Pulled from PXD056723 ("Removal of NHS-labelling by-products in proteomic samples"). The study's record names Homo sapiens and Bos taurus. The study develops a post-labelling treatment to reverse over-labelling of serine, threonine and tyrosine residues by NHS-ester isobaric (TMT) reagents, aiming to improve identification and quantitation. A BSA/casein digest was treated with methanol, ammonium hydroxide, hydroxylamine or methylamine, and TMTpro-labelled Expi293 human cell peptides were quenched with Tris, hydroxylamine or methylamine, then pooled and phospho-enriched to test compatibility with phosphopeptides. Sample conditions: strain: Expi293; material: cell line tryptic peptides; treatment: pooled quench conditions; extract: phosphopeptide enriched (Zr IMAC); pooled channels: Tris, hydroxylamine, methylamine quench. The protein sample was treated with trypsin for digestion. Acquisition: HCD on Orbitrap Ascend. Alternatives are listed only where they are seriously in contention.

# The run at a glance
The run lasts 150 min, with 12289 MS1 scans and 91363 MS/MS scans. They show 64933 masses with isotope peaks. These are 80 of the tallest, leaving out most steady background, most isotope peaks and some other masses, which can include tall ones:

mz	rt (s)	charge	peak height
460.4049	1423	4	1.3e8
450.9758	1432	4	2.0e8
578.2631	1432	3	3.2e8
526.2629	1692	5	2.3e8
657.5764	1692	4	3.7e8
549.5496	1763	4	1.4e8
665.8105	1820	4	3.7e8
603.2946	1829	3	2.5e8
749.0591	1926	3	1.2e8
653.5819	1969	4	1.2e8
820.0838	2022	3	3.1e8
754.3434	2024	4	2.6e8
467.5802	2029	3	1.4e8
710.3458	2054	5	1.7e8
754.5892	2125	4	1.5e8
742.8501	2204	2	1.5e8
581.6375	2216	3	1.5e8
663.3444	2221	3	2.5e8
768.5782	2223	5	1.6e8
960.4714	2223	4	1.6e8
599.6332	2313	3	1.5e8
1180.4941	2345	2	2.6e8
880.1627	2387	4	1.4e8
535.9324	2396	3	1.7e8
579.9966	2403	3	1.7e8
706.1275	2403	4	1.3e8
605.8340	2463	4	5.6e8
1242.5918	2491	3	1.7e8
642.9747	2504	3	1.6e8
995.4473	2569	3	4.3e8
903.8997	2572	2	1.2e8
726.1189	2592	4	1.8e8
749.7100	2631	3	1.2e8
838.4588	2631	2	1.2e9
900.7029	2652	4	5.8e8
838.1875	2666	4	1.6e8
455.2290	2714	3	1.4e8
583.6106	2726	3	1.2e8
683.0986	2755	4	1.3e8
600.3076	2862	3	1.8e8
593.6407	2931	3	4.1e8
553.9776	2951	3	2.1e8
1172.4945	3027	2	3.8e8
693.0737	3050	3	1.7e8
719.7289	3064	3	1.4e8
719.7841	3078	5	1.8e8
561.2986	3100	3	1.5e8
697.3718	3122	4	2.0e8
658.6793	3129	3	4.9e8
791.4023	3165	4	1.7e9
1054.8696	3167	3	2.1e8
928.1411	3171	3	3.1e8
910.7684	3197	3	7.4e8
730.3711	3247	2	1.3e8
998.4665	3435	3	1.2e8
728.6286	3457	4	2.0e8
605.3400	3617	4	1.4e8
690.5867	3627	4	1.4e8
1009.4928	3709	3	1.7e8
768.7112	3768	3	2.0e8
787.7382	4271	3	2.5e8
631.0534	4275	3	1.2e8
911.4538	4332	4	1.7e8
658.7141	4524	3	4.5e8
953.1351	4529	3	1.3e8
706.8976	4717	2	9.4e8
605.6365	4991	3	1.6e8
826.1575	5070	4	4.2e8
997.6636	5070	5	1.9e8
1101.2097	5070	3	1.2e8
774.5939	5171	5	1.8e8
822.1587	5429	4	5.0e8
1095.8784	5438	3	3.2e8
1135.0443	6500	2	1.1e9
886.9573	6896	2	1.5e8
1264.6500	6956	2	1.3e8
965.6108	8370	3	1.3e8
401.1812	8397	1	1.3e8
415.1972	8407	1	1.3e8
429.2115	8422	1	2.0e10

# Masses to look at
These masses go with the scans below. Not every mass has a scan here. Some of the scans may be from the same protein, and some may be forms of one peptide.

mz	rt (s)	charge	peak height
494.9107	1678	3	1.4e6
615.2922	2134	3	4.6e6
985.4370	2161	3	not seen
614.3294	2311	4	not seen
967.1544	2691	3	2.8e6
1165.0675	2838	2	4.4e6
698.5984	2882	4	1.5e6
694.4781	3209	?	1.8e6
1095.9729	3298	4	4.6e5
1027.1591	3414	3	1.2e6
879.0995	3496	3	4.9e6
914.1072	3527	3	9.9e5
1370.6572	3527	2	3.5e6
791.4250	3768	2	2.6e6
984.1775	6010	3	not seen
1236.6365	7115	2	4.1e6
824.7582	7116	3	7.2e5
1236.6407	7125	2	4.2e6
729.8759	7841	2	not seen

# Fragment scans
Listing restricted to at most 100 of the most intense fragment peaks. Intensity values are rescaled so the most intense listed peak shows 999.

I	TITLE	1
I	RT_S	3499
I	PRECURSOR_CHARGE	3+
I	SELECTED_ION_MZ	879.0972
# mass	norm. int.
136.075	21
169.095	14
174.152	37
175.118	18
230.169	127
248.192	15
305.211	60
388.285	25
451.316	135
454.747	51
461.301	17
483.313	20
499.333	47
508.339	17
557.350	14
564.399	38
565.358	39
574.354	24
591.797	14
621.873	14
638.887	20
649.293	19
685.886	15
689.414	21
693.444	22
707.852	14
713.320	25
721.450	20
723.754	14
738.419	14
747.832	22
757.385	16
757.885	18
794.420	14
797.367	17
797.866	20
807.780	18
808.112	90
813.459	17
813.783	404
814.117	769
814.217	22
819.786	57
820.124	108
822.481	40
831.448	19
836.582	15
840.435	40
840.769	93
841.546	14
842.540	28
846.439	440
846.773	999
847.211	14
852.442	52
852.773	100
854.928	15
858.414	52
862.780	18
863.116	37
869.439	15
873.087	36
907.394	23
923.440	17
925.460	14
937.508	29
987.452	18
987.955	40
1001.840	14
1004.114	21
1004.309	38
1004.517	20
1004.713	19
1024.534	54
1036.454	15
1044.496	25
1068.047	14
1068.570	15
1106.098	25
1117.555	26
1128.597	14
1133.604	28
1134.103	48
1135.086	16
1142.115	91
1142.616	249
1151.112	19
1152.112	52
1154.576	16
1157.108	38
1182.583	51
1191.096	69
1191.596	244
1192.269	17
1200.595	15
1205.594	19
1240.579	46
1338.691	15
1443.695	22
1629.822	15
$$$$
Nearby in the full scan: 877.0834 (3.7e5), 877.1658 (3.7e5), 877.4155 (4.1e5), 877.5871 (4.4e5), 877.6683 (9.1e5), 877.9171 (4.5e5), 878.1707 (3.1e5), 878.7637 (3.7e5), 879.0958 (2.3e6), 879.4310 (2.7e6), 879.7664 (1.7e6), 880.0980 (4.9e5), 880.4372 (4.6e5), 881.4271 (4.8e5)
Peptide call: (tmtpro)-SQRYS(ph)GAYGASVSDEELK(tmtpro) (0.70); (tmtpro)-S(ph)QRYSGAYGASVSDEELK(tmtpro) (0.30)
Positional isomers that this scan does not fully resolve.
From: MICOS complex subunit MIC19 (CHCHD3, Q9NX63)
Fragment annotation (top candidate): {"846.773": "p-H3PO4+++ isotope", "846.439": "p-H3PO4+++", "451.316": "y1", "305.211": "tag ion", "1024.534": "y6", "858.414": "b14-H3PO4++", "454.747": "b5-H3PO4++", "822.481": "y4", "987.955": "b16-H3PO4++ isotope", "564.399": "y2", "873.087": "p-H2O+++", "937.508": "y5", "713.320": "b10++", "907.394": "b14++", "693.444": "y3", "747.832": "b11-H2O++", "136.075": "immonium Y", "797.866": "b12-NH3++", "649.293": "b8++", "987.452": "b16-H3PO4++", "757.885": "b12-H3PO4++ isotope", "797.367": "b12-H2O++", "757.385": "b12-H3PO4++", "1629.822": "y13", "1338.691": "y10", "1036.454": "b16++", "707.852": "b11-H3PO4++"}

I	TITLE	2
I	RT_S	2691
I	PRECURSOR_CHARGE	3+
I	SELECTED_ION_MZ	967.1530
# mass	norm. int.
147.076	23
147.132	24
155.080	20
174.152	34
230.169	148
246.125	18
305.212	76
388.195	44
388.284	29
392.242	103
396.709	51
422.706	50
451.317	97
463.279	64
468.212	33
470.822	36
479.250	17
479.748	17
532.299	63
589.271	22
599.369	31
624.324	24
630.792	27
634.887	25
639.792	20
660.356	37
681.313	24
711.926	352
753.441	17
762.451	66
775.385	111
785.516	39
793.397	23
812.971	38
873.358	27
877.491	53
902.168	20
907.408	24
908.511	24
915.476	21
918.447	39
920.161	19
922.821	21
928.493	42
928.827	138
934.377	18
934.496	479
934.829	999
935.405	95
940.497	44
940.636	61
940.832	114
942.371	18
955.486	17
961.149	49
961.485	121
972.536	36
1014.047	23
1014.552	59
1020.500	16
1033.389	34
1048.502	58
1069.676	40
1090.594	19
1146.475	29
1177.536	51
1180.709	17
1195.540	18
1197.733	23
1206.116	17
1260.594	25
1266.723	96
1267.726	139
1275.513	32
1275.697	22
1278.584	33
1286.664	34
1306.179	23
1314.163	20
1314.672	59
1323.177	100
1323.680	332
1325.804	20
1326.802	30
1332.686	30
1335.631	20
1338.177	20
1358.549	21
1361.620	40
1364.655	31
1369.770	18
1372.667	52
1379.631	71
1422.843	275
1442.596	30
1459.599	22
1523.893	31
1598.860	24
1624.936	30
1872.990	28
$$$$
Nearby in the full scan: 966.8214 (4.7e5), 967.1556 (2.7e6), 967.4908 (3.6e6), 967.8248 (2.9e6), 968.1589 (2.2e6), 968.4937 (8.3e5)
Peptide call: (tmtpro)-SAS(ph)QDC(cam)IETTPGAQEGK(tmtpro)K(tmtpro) (0.99)
From: Amyloid-beta A4 precursor protein-binding family A member 2 (APBA2, Q99767)
Fragment annotation: {"934.829": "p-H3PO4+++ isotope", "934.496": "p-H3PO4+++", "711.926": "y8++", "1422.843": "y8", "961.485": "p-NH3+++", "775.385": "b5-H3PO4", "392.242": "b1", "451.317": "y1", "935.405": "b6-H3PO4", "305.212": "tag ion", "1379.631": "b10-H3PO4", "762.451": "y9++", "463.279": "b2", "532.299": "b3-H3PO4", "940.636": "y3", "1048.502": "b7-H3PO4", "877.491": "y11++", "1177.536": "b8-H3PO4", "961.149": "p-H2O+++", "1069.676": "y4", "812.971": "y10++", "660.356": "b4-H3PO4", "470.822": "y3++", "1033.389": "b6", "1278.584": "b9-H3PO4", "1275.513": "b8", "599.369": "y5++", "1523.893": "y9", "1624.936": "y10", "1146.475": "b7", "873.358": "b5", "634.887": "y6++", "1014.047": "y13++", "1197.733": "y5", "1459.599": "b10-H2O", "1358.549": "b9-H2O", "155.080": "internal PG", "1180.709": "y5-NH3", "753.441": "y9-H2O++"}

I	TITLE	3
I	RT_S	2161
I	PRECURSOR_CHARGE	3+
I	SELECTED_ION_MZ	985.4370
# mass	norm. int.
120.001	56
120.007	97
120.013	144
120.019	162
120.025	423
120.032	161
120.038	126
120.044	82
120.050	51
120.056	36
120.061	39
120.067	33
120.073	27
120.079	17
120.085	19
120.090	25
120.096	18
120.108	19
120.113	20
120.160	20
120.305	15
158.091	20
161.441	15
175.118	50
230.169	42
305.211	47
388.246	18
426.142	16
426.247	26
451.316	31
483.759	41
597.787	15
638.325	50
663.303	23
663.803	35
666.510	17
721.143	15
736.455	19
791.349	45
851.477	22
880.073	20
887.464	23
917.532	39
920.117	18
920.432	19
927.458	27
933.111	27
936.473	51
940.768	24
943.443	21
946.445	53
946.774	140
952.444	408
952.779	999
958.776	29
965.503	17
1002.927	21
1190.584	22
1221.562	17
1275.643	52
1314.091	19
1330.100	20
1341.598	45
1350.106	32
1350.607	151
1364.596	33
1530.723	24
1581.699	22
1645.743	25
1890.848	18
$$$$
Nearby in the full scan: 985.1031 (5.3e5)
Peptide call: (tmtpro)-LVREDENDAS(ph)DDEDDDEK(tmtpro)R with an M+1 precursor (0.90)
From: PAX3- and PAX7-binding protein 1 (PAXBP1, Q9Y5B6)
Fragment annotation: {"952.779": "p-H3PO4+++ isotope", "952.444": "p-H3PO4+++", "1275.643": "b8", "638.325": "b8++", "175.118": "y1", "305.211": "tag ion", "483.759": "y5++", "917.532": "b5", "663.803": "y8++ isotope", "426.247": "y4++", "1645.743": "b12-H3PO4", "1530.723": "b11-H3PO4", "663.303": "y8++", "851.477": "y4", "1002.927": "b15-H3PO4++", "158.091": "y1-NH3", "736.455": "y3"}

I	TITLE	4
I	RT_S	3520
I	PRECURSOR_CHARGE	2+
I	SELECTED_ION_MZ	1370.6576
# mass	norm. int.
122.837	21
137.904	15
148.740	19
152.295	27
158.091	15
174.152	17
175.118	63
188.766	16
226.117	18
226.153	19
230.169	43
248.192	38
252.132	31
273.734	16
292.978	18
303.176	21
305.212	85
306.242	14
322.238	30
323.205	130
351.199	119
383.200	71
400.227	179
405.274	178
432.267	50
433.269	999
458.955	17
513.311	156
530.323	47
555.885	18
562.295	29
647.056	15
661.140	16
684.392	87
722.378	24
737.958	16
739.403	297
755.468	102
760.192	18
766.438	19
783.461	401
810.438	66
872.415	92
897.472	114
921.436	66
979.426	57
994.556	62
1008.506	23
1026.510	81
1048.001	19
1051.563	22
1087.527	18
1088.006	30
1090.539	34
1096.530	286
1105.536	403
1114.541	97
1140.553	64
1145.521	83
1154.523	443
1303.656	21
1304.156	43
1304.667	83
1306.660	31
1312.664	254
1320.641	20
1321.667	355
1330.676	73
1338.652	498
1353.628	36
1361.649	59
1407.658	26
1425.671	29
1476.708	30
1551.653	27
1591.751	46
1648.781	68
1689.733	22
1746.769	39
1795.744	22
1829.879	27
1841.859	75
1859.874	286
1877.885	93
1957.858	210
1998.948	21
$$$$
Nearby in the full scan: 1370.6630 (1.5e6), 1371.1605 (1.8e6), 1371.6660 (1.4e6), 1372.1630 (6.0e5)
Peptide call: (tmtpro)-QPPGVPNGPSS(ph)PTNESAPELPQR (0.85); (tmtpro)-QPPGVPNGPS(ph)SPTNESAPELPQR (0.15)
Positional isomers that this scan does not fully resolve.
From: WAS/WASL-interacting protein family member 2 (WIPF2, Q8TF74)
Fragment annotation (top candidate): {"433.269": "b1", "1338.652": "y12", "1154.523": "y22++", "1105.536": "y22-H3PO4++", "783.461": "b5", "1321.667": "p-H3PO4++", "739.403": "y6", "1859.874": "y18-H3PO4", "1957.858": "y18", "400.227": "y3", "405.274": "a1", "513.311": "y4", "351.199": "internal PPGV", "897.472": "y8", "755.468": "a5", "684.392": "b4", "305.212": "tag ion", "1145.521": "y22-H2O++", "1026.510": "y9", "383.200": "y3-NH3", "1648.781": "y16-H3PO4", "810.438": "y7", "1140.553": "y10", "175.118": "y1", "994.556": "b7", "1361.649": "p-H2O++", "979.426": "y18++", "530.323": "b2", "1591.751": "y15-H3PO4", "1746.769": "y16", "252.132": "internal PPG", "562.295": "internal PPGVPN", "722.378": "y6-NH3", "1008.506": "y9-H2O", "1689.733": "y15", "303.176": "y2", "1320.641": "y12-H2O", "766.438": "b5-NH3", "226.117": "internal PQ", "158.091": "y1-NH3"}

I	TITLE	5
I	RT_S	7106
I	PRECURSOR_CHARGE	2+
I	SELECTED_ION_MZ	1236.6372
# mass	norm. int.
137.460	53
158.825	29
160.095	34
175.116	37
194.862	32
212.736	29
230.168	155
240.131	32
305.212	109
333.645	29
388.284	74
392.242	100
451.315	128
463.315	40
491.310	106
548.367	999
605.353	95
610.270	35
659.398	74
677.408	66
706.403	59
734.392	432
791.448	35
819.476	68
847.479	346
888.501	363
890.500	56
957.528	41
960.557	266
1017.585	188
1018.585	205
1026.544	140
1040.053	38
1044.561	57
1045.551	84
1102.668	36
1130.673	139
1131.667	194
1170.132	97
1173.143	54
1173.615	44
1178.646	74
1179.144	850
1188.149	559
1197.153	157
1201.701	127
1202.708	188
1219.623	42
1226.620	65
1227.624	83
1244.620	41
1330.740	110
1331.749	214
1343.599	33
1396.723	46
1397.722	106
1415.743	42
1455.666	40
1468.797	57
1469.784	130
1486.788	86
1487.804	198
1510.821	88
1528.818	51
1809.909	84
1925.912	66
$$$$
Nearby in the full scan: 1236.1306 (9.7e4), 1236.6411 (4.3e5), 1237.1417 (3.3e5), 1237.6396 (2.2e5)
Peptide call: (tmtpro)-SVNEILGLAESS(ph)PNEPK(tmtpro) (0.95)
From: Caspase activity and apoptosis inhibitor 1 (CAAP1, Q9H8G2)
Fragment annotation: {"548.367": "y2", "734.392": "b4", "888.501": "y5", "847.479": "b5", "960.557": "b6", "1018.585": "b7 isotope", "1017.585": "b7", "1202.708": "b9 isotope", "451.315": "y1", "1201.701": "b9", "1330.740": "b10", "305.212": "tag ion", "491.310": "b2", "392.242": "b1", "605.353": "b3", "1486.788": "b12-H3PO4", "1227.624": "p-H2O++", "659.398": "y3-H2O", "819.476": "a5", "677.408": "y3", "706.403": "a4", "1044.561": "y7-H3PO4", "957.528": "y6-H3PO4", "463.315": "a2", "791.448": "y4"}

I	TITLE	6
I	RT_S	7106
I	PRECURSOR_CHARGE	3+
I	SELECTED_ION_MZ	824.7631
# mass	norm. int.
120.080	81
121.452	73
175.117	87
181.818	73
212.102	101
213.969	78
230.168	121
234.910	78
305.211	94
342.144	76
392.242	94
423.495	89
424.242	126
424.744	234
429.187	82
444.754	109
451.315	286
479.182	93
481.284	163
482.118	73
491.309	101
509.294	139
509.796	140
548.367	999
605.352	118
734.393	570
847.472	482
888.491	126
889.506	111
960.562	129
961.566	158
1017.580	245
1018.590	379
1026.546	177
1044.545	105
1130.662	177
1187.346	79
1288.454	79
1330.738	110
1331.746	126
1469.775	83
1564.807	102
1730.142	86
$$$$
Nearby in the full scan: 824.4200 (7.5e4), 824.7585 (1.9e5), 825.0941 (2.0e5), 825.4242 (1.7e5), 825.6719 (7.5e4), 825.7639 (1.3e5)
Same neutral mass as scan 5, in a different charge state and at about the same time. The peaks in common include that scan's b3, b4, b5, b6, b7, b10, y1 and y2.
Peptide call: (tmtpro)-SVNEILGLAESS(ph)PNEPK(tmtpro) (0.85); (tmtpro)-SVNEILGLAES(ph)SPNEPK(tmtpro) (0.15)
Positional isomers that this scan does not fully resolve.
From: Caspase activity and apoptosis inhibitor 1 (CAAP1, Q9H8G2)
Fragment annotation (top candidate): {"548.367": "y2", "734.393": "b4", "847.472": "b5", "451.315": "y1", "1017.580": "b7", "1130.662": "b8", "960.562": "b6", "1331.746": "b10 isotope", "605.352": "b3", "1330.738": "b10", "444.754": "y5++", "1044.545": "y7-H3PO4", "212.102": "internal PN", "491.309": "b2", "392.242": "b1", "305.211": "tag ion"}

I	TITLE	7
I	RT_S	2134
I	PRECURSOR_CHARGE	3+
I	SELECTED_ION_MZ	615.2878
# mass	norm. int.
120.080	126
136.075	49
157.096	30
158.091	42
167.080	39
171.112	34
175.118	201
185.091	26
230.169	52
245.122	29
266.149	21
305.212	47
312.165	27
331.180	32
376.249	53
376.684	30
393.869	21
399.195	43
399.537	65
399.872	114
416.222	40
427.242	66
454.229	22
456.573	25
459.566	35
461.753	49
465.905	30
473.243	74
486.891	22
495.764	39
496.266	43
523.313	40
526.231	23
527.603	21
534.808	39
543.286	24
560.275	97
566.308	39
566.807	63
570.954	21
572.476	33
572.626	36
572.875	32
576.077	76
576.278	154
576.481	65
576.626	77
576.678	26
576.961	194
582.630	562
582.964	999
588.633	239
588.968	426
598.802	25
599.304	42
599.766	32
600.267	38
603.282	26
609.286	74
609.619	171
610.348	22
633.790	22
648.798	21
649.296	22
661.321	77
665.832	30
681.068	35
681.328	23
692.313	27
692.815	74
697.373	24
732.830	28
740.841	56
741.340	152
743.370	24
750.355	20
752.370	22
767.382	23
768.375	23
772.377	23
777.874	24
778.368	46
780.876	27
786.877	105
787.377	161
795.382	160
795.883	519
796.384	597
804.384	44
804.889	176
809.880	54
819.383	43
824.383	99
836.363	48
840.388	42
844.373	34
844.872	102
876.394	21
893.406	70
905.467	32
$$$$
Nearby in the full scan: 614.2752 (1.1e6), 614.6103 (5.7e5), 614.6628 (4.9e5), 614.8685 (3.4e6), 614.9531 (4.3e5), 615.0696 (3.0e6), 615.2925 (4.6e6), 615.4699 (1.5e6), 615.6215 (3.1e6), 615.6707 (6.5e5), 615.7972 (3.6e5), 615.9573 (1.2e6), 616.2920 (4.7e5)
Peptide call: (tmtpro)-AFSSRS(ph)YTSGPGSR (0.98)
From: Keratin, type II cytoskeletal 8 (KRT8, P05787) (or a close relative)
Fragment annotation: {"582.964": "p-H3PO4+++ isotope", "582.630": "p-H3PO4+++", "175.118": "y1", "609.619": "p-NH3+++", "120.080": "immonium F", "824.383": "y8", "560.275": "y6", "661.321": "y7", "609.286": "p-H2O+++", "473.243": "y5", "893.406": "y9-H3PO4", "427.242": "b5++", "376.249": "b1", "461.753": "b6-H3PO4++", "136.075": "immonium Y", "305.212": "tag ion", "399.195": "y4-NH3", "158.091": "y1-NH3", "416.222": "y4", "523.313": "b2", "665.832": "b10-H3PO4++", "245.122": "y2-NH3", "697.373": "b4", "543.286": "b7-H3PO4++", "610.348": "b3", "633.790": "b8-H2O++"}

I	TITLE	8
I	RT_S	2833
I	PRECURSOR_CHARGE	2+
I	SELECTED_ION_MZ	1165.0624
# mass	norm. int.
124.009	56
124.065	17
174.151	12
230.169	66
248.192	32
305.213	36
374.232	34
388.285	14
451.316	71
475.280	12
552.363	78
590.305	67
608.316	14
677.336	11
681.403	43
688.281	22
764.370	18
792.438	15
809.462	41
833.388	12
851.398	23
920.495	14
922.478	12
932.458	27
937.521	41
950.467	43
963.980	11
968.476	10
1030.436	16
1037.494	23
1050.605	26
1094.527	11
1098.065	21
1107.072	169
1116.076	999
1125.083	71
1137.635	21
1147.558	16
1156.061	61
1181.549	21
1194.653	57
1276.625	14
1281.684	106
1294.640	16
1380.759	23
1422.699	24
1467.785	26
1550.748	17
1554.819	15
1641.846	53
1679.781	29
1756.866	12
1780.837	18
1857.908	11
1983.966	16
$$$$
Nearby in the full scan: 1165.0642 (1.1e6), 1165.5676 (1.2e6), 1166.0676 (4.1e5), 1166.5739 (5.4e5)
Peptide call: (tmtpro)-S(ph)TDSSSVSGSLQQETK(tmtpro) (0.98)
From: Caspase activity and apoptosis inhibitor 1 (CAAP1, Q9H8G2)
Fragment annotation: {"1116.076": "p-H3PO4++", "1281.684": "y9", "552.363": "y2", "451.316": "y1", "590.305": "b3-H3PO4", "1156.061": "p-H2O++", "1194.653": "y8", "1641.846": "y13", "681.403": "y3", "950.467": "b7-H3PO4", "937.521": "y5", "809.462": "y4", "305.213": "tag ion", "1679.781": "b14-H3PO4", "1050.605": "y6", "1467.785": "y11", "1422.699": "b12-H3PO4", "1380.759": "y10", "1037.494": "b8-H3PO4", "851.398": "b6-H3PO4", "688.281": "b3", "1137.635": "y7", "1181.549": "b10-H3PO4", "764.370": "b5-H3PO4", "1780.837": "b15-H3PO4", "1550.748": "b13-H3PO4", "1030.436": "b7-H2O", "1294.640": "b11-H3PO4", "792.438": "y4-NH3", "1554.819": "y12", "920.495": "y5-NH3", "475.280": "b2-H3PO4", "1756.866": "y14", "1094.527": "b9-H3PO4", "1857.908": "y15", "677.336": "b4-H3PO4"}

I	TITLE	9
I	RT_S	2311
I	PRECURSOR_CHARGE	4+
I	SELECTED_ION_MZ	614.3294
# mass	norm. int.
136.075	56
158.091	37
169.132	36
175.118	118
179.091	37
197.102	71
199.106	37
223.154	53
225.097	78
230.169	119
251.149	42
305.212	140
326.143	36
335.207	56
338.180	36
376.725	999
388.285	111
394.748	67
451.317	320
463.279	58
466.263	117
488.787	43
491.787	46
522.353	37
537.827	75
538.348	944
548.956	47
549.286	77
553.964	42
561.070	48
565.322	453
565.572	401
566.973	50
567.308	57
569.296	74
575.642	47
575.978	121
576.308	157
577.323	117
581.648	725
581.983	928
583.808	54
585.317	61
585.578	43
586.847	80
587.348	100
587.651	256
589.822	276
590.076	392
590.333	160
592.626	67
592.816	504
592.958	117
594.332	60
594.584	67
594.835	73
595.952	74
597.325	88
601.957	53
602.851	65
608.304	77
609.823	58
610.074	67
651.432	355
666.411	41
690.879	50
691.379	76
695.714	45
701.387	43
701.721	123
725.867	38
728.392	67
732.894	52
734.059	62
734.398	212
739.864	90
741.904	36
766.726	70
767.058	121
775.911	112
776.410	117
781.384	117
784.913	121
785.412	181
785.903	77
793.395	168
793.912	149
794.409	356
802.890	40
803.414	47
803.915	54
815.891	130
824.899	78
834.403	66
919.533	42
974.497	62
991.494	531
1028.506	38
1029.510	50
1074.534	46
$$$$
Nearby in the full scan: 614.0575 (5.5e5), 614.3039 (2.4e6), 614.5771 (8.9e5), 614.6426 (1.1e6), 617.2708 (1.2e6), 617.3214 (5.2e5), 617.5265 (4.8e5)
Peptide call: (tmtpro)-SANPTRPSS(ph)PVTSHISK(tmtpro) (0.80); (tmtpro)-SANPTRPS(ph)SPVTSHISK(tmtpro) (0.15)
Positional isomers that this scan does not fully resolve.
From: Ubiquitin carboxyl-terminal hydrolase BAP1 (BAP1, Q92560)
Fragment annotation (top candidate): {"538.348": "y2", "592.816": "b9-H3PO4++", "651.432": "y3", "451.317": "y1", "785.412": "b13-H3PO4++ isotope", "305.212": "tag ion", "784.913": "b13-H3PO4++", "466.263": "b6++", "781.384": "b12-H2O++", "577.323": "b3", "587.348": "y8++ isotope", "739.864": "b11++", "586.847": "y8++", "824.899": "b13-H2O++", "691.379": "b11-H3PO4++ isotope", "394.748": "y4++", "610.074": "p-NH3++++", "463.279": "b2", "609.823": "p-H2O++++", "601.957": "b14+++", "690.879": "b11-H3PO4++", "488.787": "y6++", "326.143": "internal TSH", "338.180": "internal SHI"}

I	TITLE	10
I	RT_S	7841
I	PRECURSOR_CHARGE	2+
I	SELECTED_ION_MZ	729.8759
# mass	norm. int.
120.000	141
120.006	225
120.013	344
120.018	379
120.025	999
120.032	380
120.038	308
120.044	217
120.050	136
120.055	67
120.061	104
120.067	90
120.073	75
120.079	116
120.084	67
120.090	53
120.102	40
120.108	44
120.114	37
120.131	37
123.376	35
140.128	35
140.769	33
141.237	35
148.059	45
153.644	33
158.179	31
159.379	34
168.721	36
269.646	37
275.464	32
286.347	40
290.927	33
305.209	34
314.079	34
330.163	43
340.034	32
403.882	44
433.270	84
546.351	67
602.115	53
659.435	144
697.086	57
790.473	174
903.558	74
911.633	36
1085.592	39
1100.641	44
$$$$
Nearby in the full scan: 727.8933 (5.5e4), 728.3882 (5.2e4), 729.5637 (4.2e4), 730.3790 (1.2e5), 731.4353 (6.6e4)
Peptide call: (tmtpro)-QLLMLQS(ph)LE (0.90)
From: AP-2 complex subunit sigma (AP2S1, P53680)
Fragment annotation: {"790.473": "b4", "659.435": "b3", "433.270": "b1", "903.558": "b5", "546.351": "b2", "148.059": "y1", "1100.641": "b7-H3PO4", "330.163": "y3-H3PO4", "305.209": "tag ion"}

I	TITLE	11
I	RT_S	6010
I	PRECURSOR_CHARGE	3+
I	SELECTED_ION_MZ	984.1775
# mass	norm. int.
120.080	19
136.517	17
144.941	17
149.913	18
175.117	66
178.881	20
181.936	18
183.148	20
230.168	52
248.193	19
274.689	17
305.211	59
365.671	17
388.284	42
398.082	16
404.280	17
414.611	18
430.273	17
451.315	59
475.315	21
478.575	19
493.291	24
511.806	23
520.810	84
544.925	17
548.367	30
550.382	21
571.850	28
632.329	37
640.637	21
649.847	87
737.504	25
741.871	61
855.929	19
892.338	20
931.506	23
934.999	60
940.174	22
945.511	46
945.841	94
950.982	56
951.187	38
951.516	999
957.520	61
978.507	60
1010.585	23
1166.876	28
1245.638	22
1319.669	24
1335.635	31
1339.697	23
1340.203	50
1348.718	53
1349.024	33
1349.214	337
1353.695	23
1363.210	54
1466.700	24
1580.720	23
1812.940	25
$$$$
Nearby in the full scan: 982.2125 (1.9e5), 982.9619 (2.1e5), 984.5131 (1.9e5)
Peptide call: unassigned

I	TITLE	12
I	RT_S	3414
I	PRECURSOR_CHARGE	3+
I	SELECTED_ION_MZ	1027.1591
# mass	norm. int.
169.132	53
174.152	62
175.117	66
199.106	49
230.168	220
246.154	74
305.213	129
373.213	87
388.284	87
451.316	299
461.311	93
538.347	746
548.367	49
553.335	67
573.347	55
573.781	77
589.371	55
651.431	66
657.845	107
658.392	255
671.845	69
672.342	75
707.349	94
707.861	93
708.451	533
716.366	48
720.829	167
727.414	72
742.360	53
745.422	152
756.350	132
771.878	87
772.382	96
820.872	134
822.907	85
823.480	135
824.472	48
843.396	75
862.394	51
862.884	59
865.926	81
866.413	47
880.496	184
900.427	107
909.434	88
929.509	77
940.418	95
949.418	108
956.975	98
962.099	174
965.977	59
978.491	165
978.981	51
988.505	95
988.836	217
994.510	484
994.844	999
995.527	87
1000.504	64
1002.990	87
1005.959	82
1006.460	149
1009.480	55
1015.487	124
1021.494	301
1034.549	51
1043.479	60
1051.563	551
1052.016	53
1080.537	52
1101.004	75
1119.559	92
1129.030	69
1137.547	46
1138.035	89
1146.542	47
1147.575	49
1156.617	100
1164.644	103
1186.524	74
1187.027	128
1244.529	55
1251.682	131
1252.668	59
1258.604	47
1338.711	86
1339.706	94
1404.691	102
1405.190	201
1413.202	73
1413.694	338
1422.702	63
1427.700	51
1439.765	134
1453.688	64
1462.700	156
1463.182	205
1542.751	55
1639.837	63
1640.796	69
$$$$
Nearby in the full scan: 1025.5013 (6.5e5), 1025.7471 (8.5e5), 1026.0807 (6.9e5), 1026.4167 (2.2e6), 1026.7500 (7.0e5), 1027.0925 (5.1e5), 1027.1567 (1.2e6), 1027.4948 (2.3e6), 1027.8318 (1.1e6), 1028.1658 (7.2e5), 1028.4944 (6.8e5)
Peptide call: (tmtpro)-RQSS(ph)PSC(cam)GPVAETSSIGNGDGISK(tmtpro) (0.70); (tmtpro)-RQS(ph)SPSC(cam)GPVAETSSIGNGDGISK(tmtpro) (0.25)
Positional isomers that this scan does not fully resolve.
From: Mitogen-activated protein kinase kinase kinase kinase 5 (MAP4K5, Q9Y4K4)
Fragment annotation (top candidate): {"994.844": "p-H3PO4+++ isotope", "538.347": "y2", "1051.563": "y8", "708.451": "y4", "994.510": "p-H3PO4+++", "1413.694": "b11-H3PO4", "1021.494": "p-NH3+++", "451.316": "y1", "658.392": "b3-H2O", "880.496": "y6", "720.829": "b10++", "745.422": "b4-H3PO4", "1006.460": "b16-NH3++", "823.480": "y5", "1439.765": "y12", "820.872": "b12++", "756.350": "b11++", "1251.682": "y10", "305.213": "tag ion", "1187.027": "b20++ isotope", "949.418": "b15-H2O++", "1164.644": "y9", "772.382": "b12-H3PO4++ isotope", "1339.706": "y11 isotope", "707.349": "b11-H3PO4++", "461.311": "b1", "909.434": "b15-H3PO4++", "771.878": "b12-H3PO4++", "373.213": "b4-H3PO4++", "1338.711": "y11", "1005.959": "b16-H2O++", "865.926": "b14-H3PO4++", "929.509": "b6-H3PO4", "573.781": "b8-H3PO4++", "843.396": "b4", "672.342": "b10-H3PO4++ isotope", "1186.524": "b20++", "671.845": "b10-H3PO4++", "651.431": "y3", "1639.837": "y14", "1043.479": "b17++", "862.884": "b13-NH3++", "965.977": "b16-H3PO4++", "1009.480": "b6-H2O", "589.371": "b2", "1244.529": "b8", "1542.751": "b12-H3PO4", "862.394": "b13-H2O++", "1034.549": "y8-NH3", "1146.542": "b8-H3PO4", "1137.547": "b20-H3PO4++"}

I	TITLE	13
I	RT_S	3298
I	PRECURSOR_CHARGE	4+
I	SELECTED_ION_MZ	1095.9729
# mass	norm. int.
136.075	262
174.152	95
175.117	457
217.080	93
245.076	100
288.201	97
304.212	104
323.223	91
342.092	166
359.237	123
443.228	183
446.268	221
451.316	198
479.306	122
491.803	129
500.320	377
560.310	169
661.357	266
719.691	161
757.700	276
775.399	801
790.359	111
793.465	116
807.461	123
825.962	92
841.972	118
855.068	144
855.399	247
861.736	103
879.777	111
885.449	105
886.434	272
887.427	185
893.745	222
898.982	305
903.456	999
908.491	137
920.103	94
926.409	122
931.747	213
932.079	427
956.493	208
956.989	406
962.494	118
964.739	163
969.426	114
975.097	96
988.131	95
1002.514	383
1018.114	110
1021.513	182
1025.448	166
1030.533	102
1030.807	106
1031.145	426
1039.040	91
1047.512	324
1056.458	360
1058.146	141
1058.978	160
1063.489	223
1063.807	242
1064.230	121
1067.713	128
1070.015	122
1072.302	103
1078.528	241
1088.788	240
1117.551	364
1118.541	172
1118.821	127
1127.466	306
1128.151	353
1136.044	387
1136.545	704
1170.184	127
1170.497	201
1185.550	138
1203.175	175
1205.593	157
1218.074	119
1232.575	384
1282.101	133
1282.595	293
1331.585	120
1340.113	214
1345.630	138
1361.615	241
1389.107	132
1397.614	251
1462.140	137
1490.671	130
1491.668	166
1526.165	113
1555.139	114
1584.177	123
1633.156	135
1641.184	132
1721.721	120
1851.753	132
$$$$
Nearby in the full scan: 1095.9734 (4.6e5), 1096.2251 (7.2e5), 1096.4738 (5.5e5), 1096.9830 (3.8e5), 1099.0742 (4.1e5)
Peptide call: (tmtpro)-SRVPVRPPQQYS(ph)DDEDDYEDDEEDDVQNTNSALR (0.85); (tmtpro)-S(ph)RVPVRPPQQYSDDEDDYEDDEEDDVQNTNSALR (0.10)
Positional isomers that this scan does not fully resolve.
From: Ubiquitin carboxyl-terminal hydrolase BAP1 (BAP1, Q92560)
Fragment annotation (top candidate): {"903.456": "y8", "775.399": "y7", "1136.545": "b17-H3PO4++ isotope", "175.117": "y1", "956.989": "b14-H3PO4++ isotope", "1136.044": "b17-H3PO4++", "1232.575": "y11", "1002.514": "y9", "500.320": "b6++", "1117.551": "y10", "898.982": "b13-H3PO4++", "1282.595": "b19-H3PO4++ isotope", "886.434": "y8-NH3", "661.357": "y6", "136.075": "immonium Y", "1078.528": "b16-H3PO4++", "1361.615": "y12", "446.268": "y4", "956.493": "b14-H3PO4++", "443.228": "y8-H2O++", "560.310": "y5", "1491.668": "y13 isotope", "1282.101": "b19-H3PO4++", "1641.184": "b25-H3PO4++", "1851.753": "b28-H2O++", "1490.671": "y13", "491.803": "b6-NH3++", "359.237": "y3", "1526.165": "b23-H3PO4++", "790.359": "b17+++", "885.449": "y8-H2O", "245.076": "internal DE", "288.201": "y2", "217.080": "internal DE-CO"}

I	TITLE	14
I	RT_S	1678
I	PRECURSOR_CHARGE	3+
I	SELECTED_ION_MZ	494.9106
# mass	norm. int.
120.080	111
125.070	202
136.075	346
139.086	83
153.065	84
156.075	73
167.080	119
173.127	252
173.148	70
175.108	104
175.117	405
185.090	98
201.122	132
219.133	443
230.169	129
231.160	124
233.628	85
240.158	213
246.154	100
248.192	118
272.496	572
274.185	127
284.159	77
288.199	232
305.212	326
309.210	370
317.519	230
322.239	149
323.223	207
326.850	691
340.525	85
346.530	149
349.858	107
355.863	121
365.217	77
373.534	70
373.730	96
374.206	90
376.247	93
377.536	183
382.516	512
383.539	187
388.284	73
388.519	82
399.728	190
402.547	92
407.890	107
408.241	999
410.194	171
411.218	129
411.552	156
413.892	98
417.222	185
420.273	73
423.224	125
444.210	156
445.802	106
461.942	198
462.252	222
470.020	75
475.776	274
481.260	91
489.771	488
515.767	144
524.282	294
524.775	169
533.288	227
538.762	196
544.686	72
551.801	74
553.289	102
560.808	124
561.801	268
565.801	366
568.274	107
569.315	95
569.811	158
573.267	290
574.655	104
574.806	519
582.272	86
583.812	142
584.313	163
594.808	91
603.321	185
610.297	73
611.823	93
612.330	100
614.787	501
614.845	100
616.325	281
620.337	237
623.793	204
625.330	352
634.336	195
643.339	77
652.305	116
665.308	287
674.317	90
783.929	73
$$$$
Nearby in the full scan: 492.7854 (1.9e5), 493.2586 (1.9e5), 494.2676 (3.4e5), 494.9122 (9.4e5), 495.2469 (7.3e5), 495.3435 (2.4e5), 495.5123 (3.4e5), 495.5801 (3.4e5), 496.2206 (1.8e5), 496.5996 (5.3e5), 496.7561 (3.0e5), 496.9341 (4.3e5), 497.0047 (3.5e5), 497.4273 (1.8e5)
Peptide call: (tmtpro)-RRES(ph)YSTTV (0.99)
From: Ecotropic viral integration site 5 protein homolog (EVI5, O60447)
Fragment annotation: {"408.241": "b4-H3PO4++", "489.771": "b5-H3PO4++", "219.133": "y2", "309.210": "b2++", "136.075": "immonium Y", "305.212": "tag ion", "573.267": "b6-H2O++", "533.288": "b6-H3PO4++", "462.252": "p-H3PO4+++", "623.793": "b7-H2O++", "538.762": "b5++", "634.336": "b8-H3PO4++", "584.313": "b7-H3PO4++ isotope", "583.812": "b7-H3PO4++", "201.122": "y2-H2O", "231.160": "b1++", "373.730": "b3++", "674.317": "b8-H2O++", "582.272": "b6++", "365.217": "b3-NH3++"}

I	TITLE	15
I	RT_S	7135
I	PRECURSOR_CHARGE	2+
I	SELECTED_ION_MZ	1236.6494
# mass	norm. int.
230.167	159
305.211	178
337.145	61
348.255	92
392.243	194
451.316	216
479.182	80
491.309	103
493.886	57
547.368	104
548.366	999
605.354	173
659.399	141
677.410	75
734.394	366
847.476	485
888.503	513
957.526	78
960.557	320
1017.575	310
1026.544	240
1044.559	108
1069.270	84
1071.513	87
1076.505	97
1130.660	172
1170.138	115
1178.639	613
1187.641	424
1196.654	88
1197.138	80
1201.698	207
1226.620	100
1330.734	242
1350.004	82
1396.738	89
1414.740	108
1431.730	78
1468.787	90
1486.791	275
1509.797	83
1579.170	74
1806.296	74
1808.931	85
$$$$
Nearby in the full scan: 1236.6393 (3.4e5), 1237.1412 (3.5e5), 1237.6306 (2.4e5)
The same neutral mass as scan 6, at another charge and at about the same time. Shared peaks include that scan's b4, b5, b6, b7, b8, b10, y1 and y2.
Peptide call: (tmtpro)-SVNEILGLAESS(ph)PNEPK(tmtpro) (0.85)
From: Caspase activity and apoptosis inhibitor 1 (CAAP1, Q9H8G2)
Fragment annotation: {"548.366": "y2", "888.503": "y5", "847.476": "b5", "1187.641": "p-H3PO4++", "734.394": "b4", "960.557": "b6", "1017.575": "b7", "1486.791": "b12-H3PO4", "1330.734": "b10", "451.316": "y1", "1201.698": "b9", "392.243": "b1", "305.211": "tag ion", "605.354": "b3", "1130.660": "b8", "659.399": "y3-H2O", "1044.559": "y7-H3PO4", "1414.740": "y11-H3PO4", "491.309": "b2", "957.526": "y6-H3PO4", "677.410": "y3"}

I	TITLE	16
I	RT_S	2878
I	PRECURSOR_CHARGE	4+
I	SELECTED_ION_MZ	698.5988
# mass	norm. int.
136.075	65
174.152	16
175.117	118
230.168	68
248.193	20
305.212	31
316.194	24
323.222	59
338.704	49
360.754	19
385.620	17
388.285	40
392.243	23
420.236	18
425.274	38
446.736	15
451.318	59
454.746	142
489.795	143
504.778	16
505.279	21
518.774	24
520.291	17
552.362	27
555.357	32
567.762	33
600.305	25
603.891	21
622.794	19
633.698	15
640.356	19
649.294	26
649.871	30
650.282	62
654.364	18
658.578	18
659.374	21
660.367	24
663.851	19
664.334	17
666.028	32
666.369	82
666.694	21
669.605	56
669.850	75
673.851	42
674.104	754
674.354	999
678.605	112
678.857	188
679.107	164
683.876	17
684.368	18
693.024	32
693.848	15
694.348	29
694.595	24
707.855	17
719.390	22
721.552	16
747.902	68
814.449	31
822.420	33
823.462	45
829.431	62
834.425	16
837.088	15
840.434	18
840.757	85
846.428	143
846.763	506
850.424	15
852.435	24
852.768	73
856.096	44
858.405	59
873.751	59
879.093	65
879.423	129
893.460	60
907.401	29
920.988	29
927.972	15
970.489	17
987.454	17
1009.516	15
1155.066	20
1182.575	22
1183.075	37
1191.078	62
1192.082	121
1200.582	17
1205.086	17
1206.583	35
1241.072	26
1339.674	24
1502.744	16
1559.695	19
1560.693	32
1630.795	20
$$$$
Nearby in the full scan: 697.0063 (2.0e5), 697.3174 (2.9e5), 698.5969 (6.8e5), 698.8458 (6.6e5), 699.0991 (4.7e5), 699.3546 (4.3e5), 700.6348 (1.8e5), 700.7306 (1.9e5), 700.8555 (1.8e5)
Peptide call: (tmtpro)-SQRYS(ph)GAYGASVSDEELK(tmtpro)R (0.99)
From: MICOS complex subunit MIC19 (CHCHD3, Q9NX63)
Fragment annotation: {"674.354": "p-H3PO4++++ isotope", "674.104": "p-H3PO4++++", "489.795": "y5++", "454.746": "b5-H3PO4++", "175.117": "y1", "747.902": "y11++", "136.075": "immonium Y", "829.431": "y12++", "893.460": "y14++", "858.405": "b14-H3PO4++", "338.704": "b3++", "425.274": "y4++", "567.762": "b7++", "305.212": "tag ion", "694.348": "p-NH3++++", "907.401": "b14++", "649.294": "b8++", "600.305": "b8-H3PO4++", "518.774": "b7-H3PO4++", "694.595": "p-NH3++++ isotope", "392.243": "b1", "719.390": "y10++", "659.374": "b3-NH3", "640.356": "y8++", "360.754": "y3++", "420.236": "b4++", "664.334": "b10-H3PO4++", "987.454": "b16-H3PO4++", "707.855": "b11-H3PO4++", "683.876": "y9++", "927.972": "y15-H3PO4++"}

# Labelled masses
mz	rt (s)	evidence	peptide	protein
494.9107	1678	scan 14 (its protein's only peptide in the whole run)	(tmtpro)-RRES(ph)YSTTV	EVI5 (rests on one peptide)
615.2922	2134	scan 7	(tmtpro)-AFSSRS(ph)YTSGPGSR	KRT8 (or a close relative)
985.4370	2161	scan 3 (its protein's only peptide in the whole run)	(tmtpro)-LVREDENDAS(ph)DDEDDDEK(tmtpro)R with an M+1 precursor	PAXBP1 (rests on one peptide)
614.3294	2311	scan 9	(tmtpro)-SANPTRPSS(ph)PVTSHISK(tmtpro) (site uncertain)	BAP1
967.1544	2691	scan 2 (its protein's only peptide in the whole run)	(tmtpro)-SAS(ph)QDC(cam)IETTPGAQEGK(tmtpro)K(tmtpro)	APBA2 (rests on one peptide)
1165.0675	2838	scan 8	(tmtpro)-S(ph)TDSSSVSGSLQQETK(tmtpro)	CAAP1
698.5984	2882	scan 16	(tmtpro)-SQRYS(ph)GAYGASVSDEELK(tmtpro)R	CHCHD3
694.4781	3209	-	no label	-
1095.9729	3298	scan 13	(tmtpro)-SRVPVRPPQQYS(ph)DDEDDYEDDEEDDVQNTNSALR (site uncertain)	BAP1
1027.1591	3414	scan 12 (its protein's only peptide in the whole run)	(tmtpro)-RQSS(ph)PSC(cam)GPVAETSSIGNGDGISK(tmtpro) (site uncertain)	MAP4K5 (rests on one peptide)
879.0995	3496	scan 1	(tmtpro)-SQRYS(ph)GAYGASVSDEELK(tmtpro) (site uncertain)	CHCHD3
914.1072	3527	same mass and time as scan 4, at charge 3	(tmtpro)-QPPGVPNGPSS(ph)PTNESAPELPQR (site uncertain)	WIPF2
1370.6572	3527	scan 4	(tmtpro)-QPPGVPNGPSS(ph)PTNESAPELPQR (site uncertain)	WIPF2
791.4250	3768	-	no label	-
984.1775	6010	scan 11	no label	-
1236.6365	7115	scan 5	(tmtpro)-SVNEILGLAESS(ph)PNEPK(tmtpro)	CAAP1
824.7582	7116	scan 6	(tmtpro)-SVNEILGLAESS(ph)PNEPK(tmtpro) (site uncertain)	CAAP1
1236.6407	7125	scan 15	(tmtpro)-SVNEILGLAESS(ph)PNEPK(tmtpro)	CAAP1
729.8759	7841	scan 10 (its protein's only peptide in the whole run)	(tmtpro)-QLLMLQS(ph)LE	AP2S1 (rests on one peptide)

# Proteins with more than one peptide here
- Scans 1 and 16: 2 peptides of MICOS complex subunit MIC19 (CHCHD3, Q9NX63). These scans cover residues 46-64 of its 227 residues.
- Scans 5, 6, 8 and 15: 2 peptides of Caspase activity and apoptosis inhibitor 1 (CAAP1, Q9H8G2). These scans cover residues 89-104 and 301-317 of its 361 residues.
- Scans 9 and 13: 2 peptides of Ubiquitin carboxyl-terminal hydrolase BAP1 (BAP1, Q92560). These scans cover residues 384-417 and 513-529 of its 729 residues.